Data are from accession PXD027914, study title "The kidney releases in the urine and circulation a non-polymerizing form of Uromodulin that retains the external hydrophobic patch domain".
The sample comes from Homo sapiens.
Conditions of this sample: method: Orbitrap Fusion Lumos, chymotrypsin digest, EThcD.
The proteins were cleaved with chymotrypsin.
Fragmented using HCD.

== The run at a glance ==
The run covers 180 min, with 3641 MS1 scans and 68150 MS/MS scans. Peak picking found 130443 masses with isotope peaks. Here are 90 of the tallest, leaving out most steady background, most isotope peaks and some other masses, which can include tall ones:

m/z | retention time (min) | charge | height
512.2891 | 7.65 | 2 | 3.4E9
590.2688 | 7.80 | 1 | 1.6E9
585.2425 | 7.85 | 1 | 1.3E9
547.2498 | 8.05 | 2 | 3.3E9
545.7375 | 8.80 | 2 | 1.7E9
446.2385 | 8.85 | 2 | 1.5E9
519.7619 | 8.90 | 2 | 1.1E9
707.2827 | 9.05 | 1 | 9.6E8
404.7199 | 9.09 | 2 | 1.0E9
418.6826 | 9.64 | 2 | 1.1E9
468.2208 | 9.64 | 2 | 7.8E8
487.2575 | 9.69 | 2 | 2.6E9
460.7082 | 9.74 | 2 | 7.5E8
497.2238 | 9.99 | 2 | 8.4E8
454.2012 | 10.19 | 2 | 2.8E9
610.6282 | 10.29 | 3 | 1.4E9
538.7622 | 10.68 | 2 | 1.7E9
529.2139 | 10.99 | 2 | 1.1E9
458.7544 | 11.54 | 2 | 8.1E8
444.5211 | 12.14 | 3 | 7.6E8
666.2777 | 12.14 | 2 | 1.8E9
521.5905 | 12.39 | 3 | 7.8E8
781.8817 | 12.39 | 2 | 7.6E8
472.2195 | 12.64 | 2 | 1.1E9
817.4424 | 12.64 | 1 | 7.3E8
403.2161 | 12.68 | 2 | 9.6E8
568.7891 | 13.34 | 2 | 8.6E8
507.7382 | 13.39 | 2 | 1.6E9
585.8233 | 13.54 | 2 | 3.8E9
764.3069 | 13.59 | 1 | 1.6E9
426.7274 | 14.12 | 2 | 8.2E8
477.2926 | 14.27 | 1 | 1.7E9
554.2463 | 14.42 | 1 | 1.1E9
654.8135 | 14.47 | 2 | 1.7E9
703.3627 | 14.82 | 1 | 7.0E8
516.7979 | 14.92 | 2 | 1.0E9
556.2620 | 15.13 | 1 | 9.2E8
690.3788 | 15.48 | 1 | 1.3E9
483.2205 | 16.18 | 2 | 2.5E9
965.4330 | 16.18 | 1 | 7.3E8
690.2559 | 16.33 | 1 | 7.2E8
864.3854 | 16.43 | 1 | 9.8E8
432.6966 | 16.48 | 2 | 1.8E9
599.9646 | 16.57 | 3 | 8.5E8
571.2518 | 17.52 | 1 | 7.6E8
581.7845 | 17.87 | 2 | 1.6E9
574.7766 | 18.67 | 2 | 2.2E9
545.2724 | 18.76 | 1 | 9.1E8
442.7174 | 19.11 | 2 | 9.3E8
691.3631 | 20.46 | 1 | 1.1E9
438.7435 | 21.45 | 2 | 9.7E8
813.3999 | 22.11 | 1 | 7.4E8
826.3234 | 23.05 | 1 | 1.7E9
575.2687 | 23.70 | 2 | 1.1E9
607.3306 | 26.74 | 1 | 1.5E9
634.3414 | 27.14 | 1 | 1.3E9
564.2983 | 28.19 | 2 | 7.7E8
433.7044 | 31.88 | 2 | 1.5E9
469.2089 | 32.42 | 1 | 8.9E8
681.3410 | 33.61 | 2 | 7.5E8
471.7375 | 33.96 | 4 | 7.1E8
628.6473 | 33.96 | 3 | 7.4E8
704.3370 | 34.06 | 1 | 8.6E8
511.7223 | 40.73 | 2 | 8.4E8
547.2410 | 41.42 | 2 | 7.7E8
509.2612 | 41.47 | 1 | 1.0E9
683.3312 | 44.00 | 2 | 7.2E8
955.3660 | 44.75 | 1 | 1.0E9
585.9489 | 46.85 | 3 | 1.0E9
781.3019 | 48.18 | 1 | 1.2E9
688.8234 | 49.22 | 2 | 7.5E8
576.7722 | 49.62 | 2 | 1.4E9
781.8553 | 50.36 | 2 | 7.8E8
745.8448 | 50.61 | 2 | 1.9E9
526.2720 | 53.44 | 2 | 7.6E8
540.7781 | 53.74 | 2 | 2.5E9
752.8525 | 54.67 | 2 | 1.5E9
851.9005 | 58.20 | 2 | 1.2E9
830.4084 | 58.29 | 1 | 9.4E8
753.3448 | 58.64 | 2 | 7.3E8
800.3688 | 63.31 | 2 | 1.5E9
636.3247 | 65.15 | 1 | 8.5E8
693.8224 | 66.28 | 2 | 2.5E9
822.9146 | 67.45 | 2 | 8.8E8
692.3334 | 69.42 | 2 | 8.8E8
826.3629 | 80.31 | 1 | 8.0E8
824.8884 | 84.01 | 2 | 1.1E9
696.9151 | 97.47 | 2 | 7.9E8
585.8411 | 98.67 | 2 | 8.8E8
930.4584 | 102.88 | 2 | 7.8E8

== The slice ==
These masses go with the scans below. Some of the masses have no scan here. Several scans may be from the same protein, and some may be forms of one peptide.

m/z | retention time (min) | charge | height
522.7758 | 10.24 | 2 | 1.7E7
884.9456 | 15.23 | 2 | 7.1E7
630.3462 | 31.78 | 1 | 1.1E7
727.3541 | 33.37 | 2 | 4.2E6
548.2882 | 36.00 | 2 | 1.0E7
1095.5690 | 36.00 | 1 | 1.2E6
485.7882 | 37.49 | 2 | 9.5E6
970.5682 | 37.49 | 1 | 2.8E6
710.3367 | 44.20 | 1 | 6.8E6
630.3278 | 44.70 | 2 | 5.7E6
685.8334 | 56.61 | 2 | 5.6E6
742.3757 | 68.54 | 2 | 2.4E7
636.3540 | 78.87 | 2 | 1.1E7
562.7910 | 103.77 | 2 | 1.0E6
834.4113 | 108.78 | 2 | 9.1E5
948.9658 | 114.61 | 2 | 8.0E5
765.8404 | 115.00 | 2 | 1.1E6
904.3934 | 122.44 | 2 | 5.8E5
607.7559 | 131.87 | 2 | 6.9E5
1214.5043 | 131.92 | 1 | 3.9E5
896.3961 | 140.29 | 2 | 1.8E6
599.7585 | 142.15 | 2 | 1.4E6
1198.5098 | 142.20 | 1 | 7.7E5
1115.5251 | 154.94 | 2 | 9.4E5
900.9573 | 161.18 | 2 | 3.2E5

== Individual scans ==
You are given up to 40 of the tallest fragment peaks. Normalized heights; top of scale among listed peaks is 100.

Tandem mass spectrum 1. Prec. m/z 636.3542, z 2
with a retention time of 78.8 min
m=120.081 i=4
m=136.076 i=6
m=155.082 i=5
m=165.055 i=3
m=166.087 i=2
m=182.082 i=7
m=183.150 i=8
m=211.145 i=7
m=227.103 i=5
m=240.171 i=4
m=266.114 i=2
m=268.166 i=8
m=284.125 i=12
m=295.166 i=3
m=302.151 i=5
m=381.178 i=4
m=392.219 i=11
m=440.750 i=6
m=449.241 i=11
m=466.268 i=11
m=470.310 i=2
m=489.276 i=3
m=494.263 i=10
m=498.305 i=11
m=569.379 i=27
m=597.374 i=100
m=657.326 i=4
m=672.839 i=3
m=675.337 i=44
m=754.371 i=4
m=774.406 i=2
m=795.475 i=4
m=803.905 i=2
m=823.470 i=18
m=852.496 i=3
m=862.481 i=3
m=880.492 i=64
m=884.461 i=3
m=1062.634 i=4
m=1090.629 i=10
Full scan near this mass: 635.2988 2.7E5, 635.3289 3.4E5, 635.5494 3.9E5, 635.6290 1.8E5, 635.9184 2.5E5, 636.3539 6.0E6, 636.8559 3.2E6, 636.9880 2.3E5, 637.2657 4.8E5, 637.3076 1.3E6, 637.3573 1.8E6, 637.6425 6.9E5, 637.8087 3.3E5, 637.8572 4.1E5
ID: REVLVPEGPLY 99%
From: Immunoglobulin superfamily member 8 (IGSF8, Q969P0)
Fragment annotation: 136.076 imm(Y), 155.082 internal GP, 182.082 y1, 183.150 internal PL-CO, 211.145 internal PL, 227.103 internal PE, 266.114 internal PEG-H2O, 268.166 internal GPL, 284.125 internal PEG, 295.166 y2, 381.178 internal PEGP, 392.219 y3, 440.750 b8^2, 449.241 y4, 470.310 a4, 489.276 b9^2, 494.263 internal PEGPL, 498.305 b4, 569.379 a5, 597.374 b5, 657.326 y6-H2O, 675.337 y6, 774.406 y7, 795.475 a7, 823.470 b7, 852.496 a8, 862.481 b8-H2O, 880.492 b8, 1062.634 a10, 1090.629 b10

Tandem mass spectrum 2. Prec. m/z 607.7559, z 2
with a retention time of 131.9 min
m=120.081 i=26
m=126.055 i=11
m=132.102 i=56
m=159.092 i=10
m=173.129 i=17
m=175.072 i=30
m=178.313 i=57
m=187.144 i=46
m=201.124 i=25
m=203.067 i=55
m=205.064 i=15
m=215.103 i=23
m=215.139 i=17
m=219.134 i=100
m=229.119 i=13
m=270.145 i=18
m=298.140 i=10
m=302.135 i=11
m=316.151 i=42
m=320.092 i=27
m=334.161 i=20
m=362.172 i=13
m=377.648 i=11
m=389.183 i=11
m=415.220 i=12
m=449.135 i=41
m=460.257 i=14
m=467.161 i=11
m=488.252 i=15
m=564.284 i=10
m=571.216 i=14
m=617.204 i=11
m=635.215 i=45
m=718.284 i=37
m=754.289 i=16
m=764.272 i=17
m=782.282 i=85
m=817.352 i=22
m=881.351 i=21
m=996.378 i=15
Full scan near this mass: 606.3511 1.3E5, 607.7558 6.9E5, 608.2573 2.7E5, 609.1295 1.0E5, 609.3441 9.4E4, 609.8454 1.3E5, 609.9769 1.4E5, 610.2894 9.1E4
ID: M[Oxidation]GDEWFVDSL 99%
From: Lysosomal protective protein (CTSA, P10619)
Fragment annotation: 120.081 imm(F), 132.102 y1, 159.092 imm(W), 175.072 internal DS-CO, 201.124 y2-H2O, 203.067 internal DS, 205.064 b2, 215.103 internal VD, 219.134 y2, 302.135 internal VDS, 316.151 y3-H2O, 320.092 b3, 334.161 y3, 362.172 internal FVD, 415.220 y4-H2O, 449.135 b4, 571.216 b5-CH4SO, 617.204 b5-H2O, 635.215 b5, 718.284 b6-CH4SO, 754.289 a6, 764.272 b6-H2O, 782.282 b6, 817.352 b7-CH4SO, 881.351 b7, 996.378 b8

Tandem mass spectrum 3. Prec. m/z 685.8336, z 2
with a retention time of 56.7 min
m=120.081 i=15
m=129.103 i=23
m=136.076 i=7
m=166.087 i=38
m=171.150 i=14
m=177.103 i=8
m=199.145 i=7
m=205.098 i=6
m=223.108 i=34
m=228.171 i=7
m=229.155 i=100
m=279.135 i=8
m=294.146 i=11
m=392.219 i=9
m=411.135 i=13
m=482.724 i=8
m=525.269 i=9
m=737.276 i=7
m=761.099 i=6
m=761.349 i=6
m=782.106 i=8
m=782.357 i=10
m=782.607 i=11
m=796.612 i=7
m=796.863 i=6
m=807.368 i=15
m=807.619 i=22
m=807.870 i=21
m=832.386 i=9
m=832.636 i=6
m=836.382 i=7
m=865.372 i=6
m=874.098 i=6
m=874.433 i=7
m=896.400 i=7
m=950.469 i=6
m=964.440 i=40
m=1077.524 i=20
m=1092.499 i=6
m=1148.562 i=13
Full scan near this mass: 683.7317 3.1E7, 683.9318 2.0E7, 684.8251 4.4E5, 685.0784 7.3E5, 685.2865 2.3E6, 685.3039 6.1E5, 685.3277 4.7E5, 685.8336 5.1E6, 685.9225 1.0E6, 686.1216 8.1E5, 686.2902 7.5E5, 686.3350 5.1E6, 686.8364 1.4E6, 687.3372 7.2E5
ID: VKYGDSGEQIAGF 99%
From: Lysosomal protective protein (CTSA, P10619)
Fragment annotation: 120.081 imm(F), 136.076 imm(Y), 166.087 y1, 205.098 y2-H2O, 223.108 y2, 228.171 b2, 294.146 y3, 482.724 b9^2, 836.382 b8, 964.440 b9, 1077.524 b10, 1148.562 b11

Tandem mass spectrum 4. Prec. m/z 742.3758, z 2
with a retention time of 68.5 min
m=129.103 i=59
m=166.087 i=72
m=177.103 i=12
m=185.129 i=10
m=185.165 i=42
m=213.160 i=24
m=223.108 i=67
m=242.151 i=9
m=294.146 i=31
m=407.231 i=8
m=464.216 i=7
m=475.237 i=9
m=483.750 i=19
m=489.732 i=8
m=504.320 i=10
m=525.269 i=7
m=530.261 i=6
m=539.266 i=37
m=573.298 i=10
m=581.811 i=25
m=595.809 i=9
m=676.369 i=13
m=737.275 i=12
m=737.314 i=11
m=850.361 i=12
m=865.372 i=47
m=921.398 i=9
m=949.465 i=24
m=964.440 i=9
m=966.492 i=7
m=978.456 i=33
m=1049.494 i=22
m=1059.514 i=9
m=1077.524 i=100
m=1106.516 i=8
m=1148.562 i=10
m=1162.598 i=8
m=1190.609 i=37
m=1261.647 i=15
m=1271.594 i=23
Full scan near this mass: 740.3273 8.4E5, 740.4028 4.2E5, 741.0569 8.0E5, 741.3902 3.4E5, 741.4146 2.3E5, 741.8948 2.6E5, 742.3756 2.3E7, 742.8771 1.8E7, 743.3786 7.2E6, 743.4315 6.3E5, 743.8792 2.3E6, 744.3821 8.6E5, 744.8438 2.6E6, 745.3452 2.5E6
Compared with scan 3, this peptide measures about 113.08 Da heavier. Shared peaks include scan 3's y1, y2 and y3. Moved by the same mass, divided by the ion's charge: scan 3's b8 to 949.465 (b9 here), b9 to 1077.524 (b10 here), b9^2 to 539.266 (b10^2 here), b10 to 1190.609 (b11 here), b11 to 1261.647 (b12 here).
ID: LVKYGDSGEQIAGF 99%
From: Lysosomal protective protein (CTSA, P10619)
Fragment annotation: 166.087 y1, 185.129 internal IA, 185.165 a2, 213.160 b2, 223.108 y2, 242.151 internal QI, 294.146 y3, 407.231 y4, 464.216 internal KYGD, 475.237 b9^2, 504.320 b4, 530.261 b10-H2O^2, 539.266 b10^2, 595.809 b11^2, 676.369 b6, 949.465 b9, 1059.514 b10-H2O, 1077.524 b10, 1190.609 b11, 1261.647 b12, 1271.594 y12

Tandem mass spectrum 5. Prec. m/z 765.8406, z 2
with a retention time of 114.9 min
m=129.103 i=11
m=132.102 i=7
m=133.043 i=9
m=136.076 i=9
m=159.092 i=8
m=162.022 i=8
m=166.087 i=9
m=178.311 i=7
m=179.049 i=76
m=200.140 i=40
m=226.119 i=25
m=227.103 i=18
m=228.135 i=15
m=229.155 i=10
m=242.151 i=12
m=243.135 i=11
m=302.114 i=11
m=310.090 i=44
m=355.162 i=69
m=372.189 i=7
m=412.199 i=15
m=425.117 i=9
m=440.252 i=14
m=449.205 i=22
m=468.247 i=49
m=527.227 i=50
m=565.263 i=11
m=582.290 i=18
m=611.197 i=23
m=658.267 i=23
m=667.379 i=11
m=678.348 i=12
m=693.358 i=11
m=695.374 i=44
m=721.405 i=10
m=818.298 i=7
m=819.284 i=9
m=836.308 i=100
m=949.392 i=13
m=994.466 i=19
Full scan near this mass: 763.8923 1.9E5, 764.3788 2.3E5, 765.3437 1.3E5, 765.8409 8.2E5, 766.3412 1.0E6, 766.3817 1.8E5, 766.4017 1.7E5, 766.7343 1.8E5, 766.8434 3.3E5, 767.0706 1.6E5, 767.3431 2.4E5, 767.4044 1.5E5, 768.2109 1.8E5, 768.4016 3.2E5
ID: NIPEQLPQWDMC[Carbamidomethyl] 99%
From: Lysosomal protective protein (CTSA, P10619)
Fragment annotation: 133.043 imm(C(cam)), 159.092 imm(W), 179.049 y1, 200.140 a2, 226.119 internal PQ, 227.103 internal PE, 228.135 b2, 242.151 internal QL, 302.114 internal WD, 310.090 y2, 355.162 internal PEQ, 412.199 internal PQW, 425.117 y3, 468.247 internal IPEQ, 527.227 internal PQWD, 565.263 b5-NH3, 582.290 b5, 611.197 y4, 658.267 internal PQWDM, 667.379 a6, 678.348 b6-NH3, 693.358 internal PEQLPQ, 695.374 b6, 818.298 y6-H2O, 819.284 y6-NH3, 836.308 y6, 949.392 y7

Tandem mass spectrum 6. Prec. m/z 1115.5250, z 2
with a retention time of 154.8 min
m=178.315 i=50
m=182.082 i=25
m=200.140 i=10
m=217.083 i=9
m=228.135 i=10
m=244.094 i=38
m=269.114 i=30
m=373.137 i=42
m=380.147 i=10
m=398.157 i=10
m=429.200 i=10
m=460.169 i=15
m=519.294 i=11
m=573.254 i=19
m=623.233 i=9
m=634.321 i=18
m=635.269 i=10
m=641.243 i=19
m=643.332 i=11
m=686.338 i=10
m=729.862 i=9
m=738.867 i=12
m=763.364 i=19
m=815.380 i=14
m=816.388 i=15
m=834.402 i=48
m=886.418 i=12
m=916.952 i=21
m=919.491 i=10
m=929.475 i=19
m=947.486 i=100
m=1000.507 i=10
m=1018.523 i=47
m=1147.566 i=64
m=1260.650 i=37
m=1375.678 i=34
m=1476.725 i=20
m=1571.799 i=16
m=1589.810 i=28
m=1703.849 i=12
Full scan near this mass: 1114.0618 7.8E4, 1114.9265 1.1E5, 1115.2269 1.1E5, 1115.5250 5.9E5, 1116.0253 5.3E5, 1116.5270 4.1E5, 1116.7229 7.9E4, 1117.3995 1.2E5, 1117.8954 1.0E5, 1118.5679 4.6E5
ID: AKTAFDEAIAELDTLNEESY 99%
From: 14-3-3 protein beta/alpha (YWHAB, P31946)
Fragment annotation: 182.082 y1, 200.140 b2, 217.083 internal DT, 228.135 internal LN, 244.094 internal NE, 269.114 y2, 373.137 internal NEE, 380.147 y3-H2O, 398.157 y3, 429.200 internal DEAI, 460.169 internal NEES, 519.294 b5, 623.233 y5-H2O, 634.321 b6, 641.243 y5, 729.862 b14-H2O^2, 738.867 b14^2, 763.364 b7, 816.388 b8-H2O, 834.402 b8, 916.952 b17^2, 919.491 a9, 929.475 b9-H2O, 947.486 b9, 1000.507 b10-H2O, 1018.523 b10, 1147.566 b11, 1260.650 b12, 1375.678 b13, 1476.725 b14, 1571.799 b15-H2O, 1589.810 b15, 1703.849 b16

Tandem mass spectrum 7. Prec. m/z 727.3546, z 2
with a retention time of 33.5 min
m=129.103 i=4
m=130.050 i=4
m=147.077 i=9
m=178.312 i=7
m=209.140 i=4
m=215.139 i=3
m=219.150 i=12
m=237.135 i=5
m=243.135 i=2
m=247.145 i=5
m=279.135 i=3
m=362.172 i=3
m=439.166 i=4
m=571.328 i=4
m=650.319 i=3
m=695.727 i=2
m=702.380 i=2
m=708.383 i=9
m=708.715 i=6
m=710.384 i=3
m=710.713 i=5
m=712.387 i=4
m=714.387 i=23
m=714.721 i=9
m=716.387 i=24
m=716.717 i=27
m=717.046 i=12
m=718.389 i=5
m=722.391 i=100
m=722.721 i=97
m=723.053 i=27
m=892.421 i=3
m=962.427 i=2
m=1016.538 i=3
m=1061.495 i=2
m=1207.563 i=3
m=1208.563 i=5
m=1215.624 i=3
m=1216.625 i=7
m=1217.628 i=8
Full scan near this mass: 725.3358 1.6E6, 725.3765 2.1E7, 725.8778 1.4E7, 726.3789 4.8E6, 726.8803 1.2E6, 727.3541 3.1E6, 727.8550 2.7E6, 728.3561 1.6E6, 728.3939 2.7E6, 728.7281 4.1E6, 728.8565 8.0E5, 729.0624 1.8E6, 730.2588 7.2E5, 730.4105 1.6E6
ID: FVDSLNQKM[Oxidation]EVQ 90%
From: Lysosomal protective protein (CTSA, P10619)
Fragment annotation: 130.050 y1-NH3, 147.077 y1, 219.150 a2, 247.145 b2, 362.172 b3, 650.319 y5, 892.421 y7, 1207.563 y10, 1208.563 b10

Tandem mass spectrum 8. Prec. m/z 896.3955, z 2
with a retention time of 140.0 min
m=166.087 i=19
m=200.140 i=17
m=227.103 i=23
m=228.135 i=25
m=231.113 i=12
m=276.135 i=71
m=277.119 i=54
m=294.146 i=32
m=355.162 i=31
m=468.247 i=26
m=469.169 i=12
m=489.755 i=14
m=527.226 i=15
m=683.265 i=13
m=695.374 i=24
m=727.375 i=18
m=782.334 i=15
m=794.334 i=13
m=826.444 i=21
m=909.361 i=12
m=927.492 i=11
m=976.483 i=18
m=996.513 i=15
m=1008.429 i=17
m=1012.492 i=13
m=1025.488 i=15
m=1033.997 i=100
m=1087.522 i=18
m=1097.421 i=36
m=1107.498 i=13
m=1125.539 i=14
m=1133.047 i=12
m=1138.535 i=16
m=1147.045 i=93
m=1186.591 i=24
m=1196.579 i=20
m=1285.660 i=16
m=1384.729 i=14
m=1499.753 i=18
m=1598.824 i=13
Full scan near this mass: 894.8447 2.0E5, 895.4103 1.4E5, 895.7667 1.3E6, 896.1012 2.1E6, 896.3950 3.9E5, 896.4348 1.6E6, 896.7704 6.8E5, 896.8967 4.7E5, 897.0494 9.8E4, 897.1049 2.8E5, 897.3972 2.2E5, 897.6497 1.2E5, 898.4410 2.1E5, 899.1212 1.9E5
Compared with scan 5, this peptide measures about 261.11 Da heavier. The peaks in common include that scan's b2 and b6. Moved by the same mass: scan 5's y6 to 1097.421 (y8 here).
ID: NIPEQLPQWDMC[Carbamidomethyl]NF 60%
From: Lysosomal protective protein (CTSA, P10619), if the peptide is right
Fragment annotation: 166.087 y1, 200.140 a2, 228.135 b2, 695.374 b6, 1097.421 y8

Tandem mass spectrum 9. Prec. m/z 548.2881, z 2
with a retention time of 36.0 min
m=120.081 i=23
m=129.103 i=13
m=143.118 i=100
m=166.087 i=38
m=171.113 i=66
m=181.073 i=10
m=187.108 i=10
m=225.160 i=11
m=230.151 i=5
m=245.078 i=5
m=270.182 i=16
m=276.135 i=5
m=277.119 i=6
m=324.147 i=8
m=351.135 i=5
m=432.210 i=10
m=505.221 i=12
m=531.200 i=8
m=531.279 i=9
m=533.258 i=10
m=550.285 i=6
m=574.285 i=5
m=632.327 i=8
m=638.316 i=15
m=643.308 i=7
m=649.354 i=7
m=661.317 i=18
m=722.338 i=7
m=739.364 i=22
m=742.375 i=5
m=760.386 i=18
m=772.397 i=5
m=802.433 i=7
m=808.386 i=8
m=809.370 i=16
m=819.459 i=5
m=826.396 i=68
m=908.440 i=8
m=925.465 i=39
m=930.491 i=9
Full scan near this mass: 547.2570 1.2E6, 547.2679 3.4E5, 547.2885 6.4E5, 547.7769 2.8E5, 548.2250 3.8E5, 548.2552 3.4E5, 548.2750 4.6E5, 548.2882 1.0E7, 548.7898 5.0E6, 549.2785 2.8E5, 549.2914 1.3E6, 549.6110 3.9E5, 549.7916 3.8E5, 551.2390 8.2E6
ID: GIVSTKDTQF 99%
From: Immunoglobulin superfamily member 8 (IGSF8, Q969P0)
Fragment annotation: 120.081 imm(F), 143.118 a2, 166.087 y1, 171.113 b2, 187.108 internal VS, 230.151 internal TK, 270.182 b3, 276.135 y2-H2O, 277.119 y2-NH3, 432.210 internal STKD, 638.316 y5, 722.338 y6-NH3, 739.364 y6, 802.433 b8, 808.386 y7-H2O, 809.370 y7-NH3, 826.396 y7, 908.440 y8-NH3, 925.465 y8, 930.491 b9

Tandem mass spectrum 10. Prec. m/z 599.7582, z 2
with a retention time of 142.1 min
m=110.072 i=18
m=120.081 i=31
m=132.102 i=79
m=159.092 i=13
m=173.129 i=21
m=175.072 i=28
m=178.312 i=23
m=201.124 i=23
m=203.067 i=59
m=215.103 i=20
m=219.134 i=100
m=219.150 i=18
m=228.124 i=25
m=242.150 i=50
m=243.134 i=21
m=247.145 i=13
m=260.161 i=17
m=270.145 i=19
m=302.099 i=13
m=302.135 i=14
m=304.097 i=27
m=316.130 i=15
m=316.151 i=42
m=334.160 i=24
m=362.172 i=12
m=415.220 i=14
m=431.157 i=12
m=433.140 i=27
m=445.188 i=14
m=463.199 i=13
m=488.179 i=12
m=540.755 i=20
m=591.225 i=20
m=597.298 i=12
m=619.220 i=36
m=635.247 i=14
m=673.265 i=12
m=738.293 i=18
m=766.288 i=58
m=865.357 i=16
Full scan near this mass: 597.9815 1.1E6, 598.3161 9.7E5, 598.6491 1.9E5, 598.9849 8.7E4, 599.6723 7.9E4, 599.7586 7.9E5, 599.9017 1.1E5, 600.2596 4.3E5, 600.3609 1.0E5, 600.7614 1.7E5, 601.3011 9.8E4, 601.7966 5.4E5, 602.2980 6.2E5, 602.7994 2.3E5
Relative to scan 2, the neutral mass is about 16.00 Da lighter. The peaks in common include that scan's y1, y2 and y3. Moved by the same mass: that scan's b3 to 304.097, b4 to 433.140, b5 to 619.220, b6 to 766.288, b7 to 865.357.
ID: MGDEWFVDSL 99%
From: Lysosomal protective protein (CTSA, P10619)
Fragment annotation: 120.081 imm(F), 132.102 y1, 159.092 imm(W), 175.072 internal DS-CO, 201.124 y2-H2O, 203.067 internal DS, 215.103 internal VD, 219.134 y2, 219.150 internal FV-CO, 247.145 internal FV, 302.099 internal GDE, 302.135 internal VDS, 304.097 b3, 316.130 internal EW, 316.151 y3-H2O, 334.160 y3, 362.172 internal FVD, 415.220 y4-H2O, 431.157 internal DEW, 433.140 b4, 445.188 internal EWF-H2O, 463.199 internal EWF, 488.179 internal GDEW, 591.225 a5, 619.220 b5, 738.293 a6, 766.288 b6, 865.357 b7

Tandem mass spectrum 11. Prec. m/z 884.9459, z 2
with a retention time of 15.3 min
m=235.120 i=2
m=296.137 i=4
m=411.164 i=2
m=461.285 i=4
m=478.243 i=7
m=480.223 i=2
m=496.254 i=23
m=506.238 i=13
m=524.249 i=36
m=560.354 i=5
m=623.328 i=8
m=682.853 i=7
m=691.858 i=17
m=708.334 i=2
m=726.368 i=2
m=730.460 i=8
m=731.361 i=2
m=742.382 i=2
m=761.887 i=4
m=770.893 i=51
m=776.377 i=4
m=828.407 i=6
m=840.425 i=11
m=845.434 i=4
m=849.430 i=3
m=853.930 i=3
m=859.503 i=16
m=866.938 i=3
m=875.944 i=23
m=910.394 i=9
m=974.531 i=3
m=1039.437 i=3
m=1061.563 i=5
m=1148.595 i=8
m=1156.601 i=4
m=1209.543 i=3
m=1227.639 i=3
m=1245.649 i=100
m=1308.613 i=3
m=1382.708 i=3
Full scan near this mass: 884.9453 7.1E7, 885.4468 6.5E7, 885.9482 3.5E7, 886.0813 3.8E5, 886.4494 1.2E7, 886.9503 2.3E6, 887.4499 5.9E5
ID: no reliable match

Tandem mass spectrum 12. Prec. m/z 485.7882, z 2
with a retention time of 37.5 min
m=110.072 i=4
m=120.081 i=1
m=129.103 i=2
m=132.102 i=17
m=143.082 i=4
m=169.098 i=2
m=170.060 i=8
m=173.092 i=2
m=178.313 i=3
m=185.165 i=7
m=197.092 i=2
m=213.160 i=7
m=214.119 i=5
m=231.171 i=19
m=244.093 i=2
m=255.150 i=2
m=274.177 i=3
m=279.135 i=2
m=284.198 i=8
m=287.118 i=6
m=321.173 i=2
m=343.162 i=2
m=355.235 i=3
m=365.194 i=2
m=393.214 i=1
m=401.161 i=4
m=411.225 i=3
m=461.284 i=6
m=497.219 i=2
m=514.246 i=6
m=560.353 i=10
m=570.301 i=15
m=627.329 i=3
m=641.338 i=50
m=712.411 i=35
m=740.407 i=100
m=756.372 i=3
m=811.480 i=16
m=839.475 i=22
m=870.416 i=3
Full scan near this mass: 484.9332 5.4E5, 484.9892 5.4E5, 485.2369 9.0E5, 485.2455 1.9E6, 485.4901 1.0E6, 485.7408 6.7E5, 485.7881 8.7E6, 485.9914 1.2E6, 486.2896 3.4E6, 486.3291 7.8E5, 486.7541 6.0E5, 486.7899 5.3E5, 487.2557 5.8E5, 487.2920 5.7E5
ID: RLQGDAVVL 99%
From: Immunoglobulin superfamily member 8 (IGSF8, Q969P0)
Fragment annotation: 132.102 y1, 213.160 y2-H2O, 231.171 y2, 244.093 internal GDA, 321.173 b6^2, 343.162 internal GDAV, 570.301 b5, 641.338 b6, 712.411 a7, 740.407 b7, 811.480 a8, 839.475 b8

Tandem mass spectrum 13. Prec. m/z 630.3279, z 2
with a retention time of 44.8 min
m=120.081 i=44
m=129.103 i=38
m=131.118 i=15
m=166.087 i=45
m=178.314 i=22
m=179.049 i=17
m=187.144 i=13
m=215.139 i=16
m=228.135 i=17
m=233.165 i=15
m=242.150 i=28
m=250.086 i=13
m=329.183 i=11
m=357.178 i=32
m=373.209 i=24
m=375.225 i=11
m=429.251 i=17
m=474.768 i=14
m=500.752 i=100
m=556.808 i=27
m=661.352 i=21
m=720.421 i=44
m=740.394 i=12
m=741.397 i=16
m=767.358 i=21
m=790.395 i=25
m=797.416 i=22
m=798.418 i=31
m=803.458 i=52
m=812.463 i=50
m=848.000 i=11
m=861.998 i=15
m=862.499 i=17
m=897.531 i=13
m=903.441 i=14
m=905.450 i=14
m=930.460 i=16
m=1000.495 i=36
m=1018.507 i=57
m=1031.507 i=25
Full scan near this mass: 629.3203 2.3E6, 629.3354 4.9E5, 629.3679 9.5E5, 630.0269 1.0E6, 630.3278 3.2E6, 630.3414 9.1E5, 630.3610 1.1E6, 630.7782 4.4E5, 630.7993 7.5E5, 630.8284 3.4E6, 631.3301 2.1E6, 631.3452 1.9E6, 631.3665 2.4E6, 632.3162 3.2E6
ID: IQDIEGASAKDL 90%
From: Semaphorin-4B (SEMA4B, Q9NPR2)
Fragment annotation: 242.150 b2, 329.183 a3, 357.178 b3, 375.225 y3, 500.752 y10-H2O^2, 661.352 y7, 790.395 y8, 1000.495 y10-H2O, 1018.507 y10

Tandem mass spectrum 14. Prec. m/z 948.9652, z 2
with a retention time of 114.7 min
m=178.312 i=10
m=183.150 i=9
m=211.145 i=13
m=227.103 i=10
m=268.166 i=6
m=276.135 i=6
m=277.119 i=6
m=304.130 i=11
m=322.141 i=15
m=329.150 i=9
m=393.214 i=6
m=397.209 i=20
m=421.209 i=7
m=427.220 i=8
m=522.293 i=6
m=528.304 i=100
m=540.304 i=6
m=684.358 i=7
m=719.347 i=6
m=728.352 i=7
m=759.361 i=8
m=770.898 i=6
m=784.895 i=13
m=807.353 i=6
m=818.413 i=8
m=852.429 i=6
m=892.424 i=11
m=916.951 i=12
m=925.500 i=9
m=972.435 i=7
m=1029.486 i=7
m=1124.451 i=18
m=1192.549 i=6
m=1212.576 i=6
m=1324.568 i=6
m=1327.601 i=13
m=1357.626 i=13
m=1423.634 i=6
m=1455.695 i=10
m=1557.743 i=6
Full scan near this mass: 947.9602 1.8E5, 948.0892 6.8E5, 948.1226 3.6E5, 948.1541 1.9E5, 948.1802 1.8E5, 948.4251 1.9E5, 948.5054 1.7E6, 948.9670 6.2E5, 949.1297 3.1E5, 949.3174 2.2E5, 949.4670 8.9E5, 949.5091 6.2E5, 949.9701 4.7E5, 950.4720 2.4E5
ID: IPESLGSLQGDDDKIYF 99%
From: Semaphorin-4B (SEMA4B, Q9NPR2)
Fragment annotation: 183.150 a2, 211.145 b2, 329.150 y2, 427.220 b4, 522.293 b5-H2O, 540.304 b5, 684.358 b7, 719.347 b14-H2O^2, 728.352 b14^2, 784.895 b15^2, 892.424 y16^2, 925.500 b9, 972.435 y8, 1212.576 b12, 1327.601 b13, 1357.626 y12, 1455.695 b14, 1557.743 y14

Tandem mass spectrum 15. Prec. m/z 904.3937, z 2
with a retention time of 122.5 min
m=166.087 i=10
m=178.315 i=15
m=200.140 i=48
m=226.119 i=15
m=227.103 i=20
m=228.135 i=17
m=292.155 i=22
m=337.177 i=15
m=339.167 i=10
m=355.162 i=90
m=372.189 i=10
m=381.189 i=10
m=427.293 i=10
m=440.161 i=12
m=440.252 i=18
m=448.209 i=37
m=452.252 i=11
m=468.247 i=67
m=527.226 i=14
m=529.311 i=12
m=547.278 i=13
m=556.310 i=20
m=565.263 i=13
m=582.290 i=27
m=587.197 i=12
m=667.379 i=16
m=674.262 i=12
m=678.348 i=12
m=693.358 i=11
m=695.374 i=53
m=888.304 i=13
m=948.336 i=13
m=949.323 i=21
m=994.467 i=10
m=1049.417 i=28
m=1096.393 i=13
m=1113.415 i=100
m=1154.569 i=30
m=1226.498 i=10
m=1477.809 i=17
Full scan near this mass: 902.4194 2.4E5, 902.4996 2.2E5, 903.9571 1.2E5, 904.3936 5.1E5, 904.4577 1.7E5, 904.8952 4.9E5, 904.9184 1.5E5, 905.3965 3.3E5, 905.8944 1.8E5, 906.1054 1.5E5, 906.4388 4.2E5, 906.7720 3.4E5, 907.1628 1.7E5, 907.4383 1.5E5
Compared with scan 5, this peptide measures about 277.11 Da heavier. Recurring here: scan 5's b2, b5 and b6. Shifted by that mass: that scan's y2 to 587.197 (y4 here), y4 to 888.304 (y6 here), y6 to 1113.415 (y8 here), y7 to 1226.498 (y9 here).
ID: NIPEQLPQWDM[Oxidation]C[Carbamidomethyl]NF 99%
From: Lysosomal protective protein (CTSA, P10619)
Fragment annotation: 166.087 y1, 200.140 a2, 228.135 b2, 355.162 internal PEQ, 440.161 y3, 468.247 internal IPEQ, 527.226 internal PQWD, 565.263 b5-NH3, 582.290 b5, 587.197 y4, 667.379 a6, 674.262 internal PQWDM[Oxidation], 678.348 b6-NH3, 693.358 internal PEQLPQ, 695.374 b6, 888.304 y6, 1049.417 y8-CH4SO, 1096.393 y8-NH3, 1113.415 y8, 1226.498 y9

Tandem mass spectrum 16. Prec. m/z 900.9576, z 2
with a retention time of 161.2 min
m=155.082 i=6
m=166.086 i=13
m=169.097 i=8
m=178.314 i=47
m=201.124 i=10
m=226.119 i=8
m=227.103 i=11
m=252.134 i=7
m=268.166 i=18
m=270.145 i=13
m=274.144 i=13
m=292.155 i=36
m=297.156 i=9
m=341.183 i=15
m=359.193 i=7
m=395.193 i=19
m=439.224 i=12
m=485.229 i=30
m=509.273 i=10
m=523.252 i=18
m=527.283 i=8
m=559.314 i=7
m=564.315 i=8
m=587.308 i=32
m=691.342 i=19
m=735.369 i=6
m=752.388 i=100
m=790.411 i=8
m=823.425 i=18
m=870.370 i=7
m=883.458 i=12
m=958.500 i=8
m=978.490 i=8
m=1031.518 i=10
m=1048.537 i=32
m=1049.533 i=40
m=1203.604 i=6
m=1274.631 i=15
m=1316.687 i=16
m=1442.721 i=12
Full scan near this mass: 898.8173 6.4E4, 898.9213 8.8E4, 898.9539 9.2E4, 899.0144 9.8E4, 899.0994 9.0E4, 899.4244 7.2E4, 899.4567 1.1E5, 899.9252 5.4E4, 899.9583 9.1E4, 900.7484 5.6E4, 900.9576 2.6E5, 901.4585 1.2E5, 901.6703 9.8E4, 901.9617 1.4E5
ID: no reliable match

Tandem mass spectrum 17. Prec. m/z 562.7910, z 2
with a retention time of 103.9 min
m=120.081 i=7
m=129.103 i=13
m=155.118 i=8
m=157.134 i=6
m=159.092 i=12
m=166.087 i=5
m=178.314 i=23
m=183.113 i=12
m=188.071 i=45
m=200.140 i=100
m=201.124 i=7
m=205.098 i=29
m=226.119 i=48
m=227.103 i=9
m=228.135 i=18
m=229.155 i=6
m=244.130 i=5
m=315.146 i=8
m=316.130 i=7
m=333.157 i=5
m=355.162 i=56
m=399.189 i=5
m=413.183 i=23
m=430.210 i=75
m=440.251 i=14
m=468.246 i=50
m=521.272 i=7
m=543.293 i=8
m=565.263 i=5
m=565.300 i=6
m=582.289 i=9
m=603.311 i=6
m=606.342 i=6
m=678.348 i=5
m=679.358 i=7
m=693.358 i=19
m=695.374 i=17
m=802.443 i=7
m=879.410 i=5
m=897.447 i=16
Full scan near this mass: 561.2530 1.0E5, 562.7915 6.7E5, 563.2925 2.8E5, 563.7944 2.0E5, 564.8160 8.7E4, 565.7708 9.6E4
Compared with scan 5, the neutral mass is about 406.10 Da lighter. The peaks in common include that scan's b2, b5 and b6. Shifted by that mass: scan 5's y4 to 205.098 (y1 here), y6 to 430.210 (y3 here), y7 to 543.293 (y4 here).
ID: NIPEQLPQW 99%
From: Lysosomal protective protein (CTSA, P10619)
Fragment annotation: 159.092 imm(W), 200.140 a2, 205.098 y1, 226.119 internal PQ, 227.103 internal PE, 228.135 b2, 315.146 y2-H2O, 316.130 y2-NH3, 333.157 y2, 355.162 internal PEQ, 413.183 y3-NH3, 430.210 y3, 468.246 internal IPEQ, 543.293 y4, 565.263 b5-NH3, 565.300 internal PEQLP, 582.289 b5, 678.348 b6-NH3, 693.358 internal PEQLPQ, 695.374 b6, 897.447 y7

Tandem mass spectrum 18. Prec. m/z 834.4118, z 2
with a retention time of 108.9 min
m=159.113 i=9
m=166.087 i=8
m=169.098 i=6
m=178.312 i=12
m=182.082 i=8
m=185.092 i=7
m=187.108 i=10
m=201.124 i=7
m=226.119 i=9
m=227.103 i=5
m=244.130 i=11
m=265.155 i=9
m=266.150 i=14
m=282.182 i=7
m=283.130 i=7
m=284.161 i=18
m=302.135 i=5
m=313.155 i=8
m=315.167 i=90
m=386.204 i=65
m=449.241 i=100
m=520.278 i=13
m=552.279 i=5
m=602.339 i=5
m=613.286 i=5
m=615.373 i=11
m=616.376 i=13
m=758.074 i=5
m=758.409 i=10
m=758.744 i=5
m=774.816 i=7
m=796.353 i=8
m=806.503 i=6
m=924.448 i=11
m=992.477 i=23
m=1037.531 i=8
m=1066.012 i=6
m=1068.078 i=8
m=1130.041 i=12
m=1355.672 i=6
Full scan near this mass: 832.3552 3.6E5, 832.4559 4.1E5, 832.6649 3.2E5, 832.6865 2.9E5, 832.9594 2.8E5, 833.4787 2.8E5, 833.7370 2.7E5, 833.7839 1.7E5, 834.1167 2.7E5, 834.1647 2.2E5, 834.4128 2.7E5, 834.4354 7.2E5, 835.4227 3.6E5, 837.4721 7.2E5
ID: SVDESIIKPEQEFF 90%
From: Anoctamin-6 (ANO6, Q4KMQ2)
Fragment annotation: 159.113 a2, 166.087 y1, 169.098 b2-H2O, 187.108 b2, 302.135 b3, 313.155 y2, 613.286 b6-H2O, 796.353 y6, 924.448 y7, 1037.531 y8, 1355.672 b12

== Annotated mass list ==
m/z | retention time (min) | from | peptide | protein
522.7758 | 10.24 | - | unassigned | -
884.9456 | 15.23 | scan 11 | unassigned | -
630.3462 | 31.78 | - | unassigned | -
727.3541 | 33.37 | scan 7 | FVDSLNQKM[Oxidation]EVQ | CTSA
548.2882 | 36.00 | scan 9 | GIVSTKDTQF | IGSF8
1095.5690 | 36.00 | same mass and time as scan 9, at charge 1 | GIVSTKDTQF | IGSF8
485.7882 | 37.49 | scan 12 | RLQGDAVVL | IGSF8
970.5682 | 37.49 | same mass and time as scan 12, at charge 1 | RLQGDAVVL | IGSF8
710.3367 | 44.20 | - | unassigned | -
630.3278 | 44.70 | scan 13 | IQDIEGASAKDL | SEMA4B
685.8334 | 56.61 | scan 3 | VKYGDSGEQIAGF | CTSA
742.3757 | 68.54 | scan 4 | LVKYGDSGEQIAGF | CTSA
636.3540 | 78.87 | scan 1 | REVLVPEGPLY | IGSF8
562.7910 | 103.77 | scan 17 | NIPEQLPQW | CTSA
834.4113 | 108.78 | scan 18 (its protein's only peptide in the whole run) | SVDESIIKPEQEFF | ANO6 (rests on one peptide)
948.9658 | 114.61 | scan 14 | IPESLGSLQGDDDKIYF | SEMA4B
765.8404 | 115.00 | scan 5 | NIPEQLPQWDMC[Carbamidomethyl] | CTSA
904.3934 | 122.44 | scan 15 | NIPEQLPQWDM[Oxidation]C[Carbamidomethyl]NF | CTSA
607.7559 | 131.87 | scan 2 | M[Oxidation]GDEWFVDSL | CTSA
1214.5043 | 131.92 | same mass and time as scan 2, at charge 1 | M[Oxidation]GDEWFVDSL | CTSA
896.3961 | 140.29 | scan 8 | NIPEQLPQWDMC[Carbamidomethyl]NF (uncertain) | CTSA, if the peptide is right
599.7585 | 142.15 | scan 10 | MGDEWFVDSL | CTSA
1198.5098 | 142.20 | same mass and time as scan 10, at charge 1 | MGDEWFVDSL | CTSA
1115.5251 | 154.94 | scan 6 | AKTAFDEAIAELDTLNEESY | YWHAB
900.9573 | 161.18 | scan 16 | unassigned | -

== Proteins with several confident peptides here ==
- Scans 1, 9 and 12: 3 peptides of Immunoglobulin superfamily member 8 (IGSF8, Q969P0). These scans cover residues 28-38, 77-86 and 104-112 of its 613 residues.
- Scans 2, 3, 4, 5, 7, 10, 15 and 17: 7 peptides of Lysosomal protective protein (CTSA, P10619). These scans cover residues 351-364, 406-422 and 427-440 of its 480 residues. Scan 8 may belong here too.
- Scans 13 and 14: 2 peptides of Semaphorin-4B (SEMA4B, Q9NPR2). These scans cover residues 246-262 and 566-577 of its 837 residues.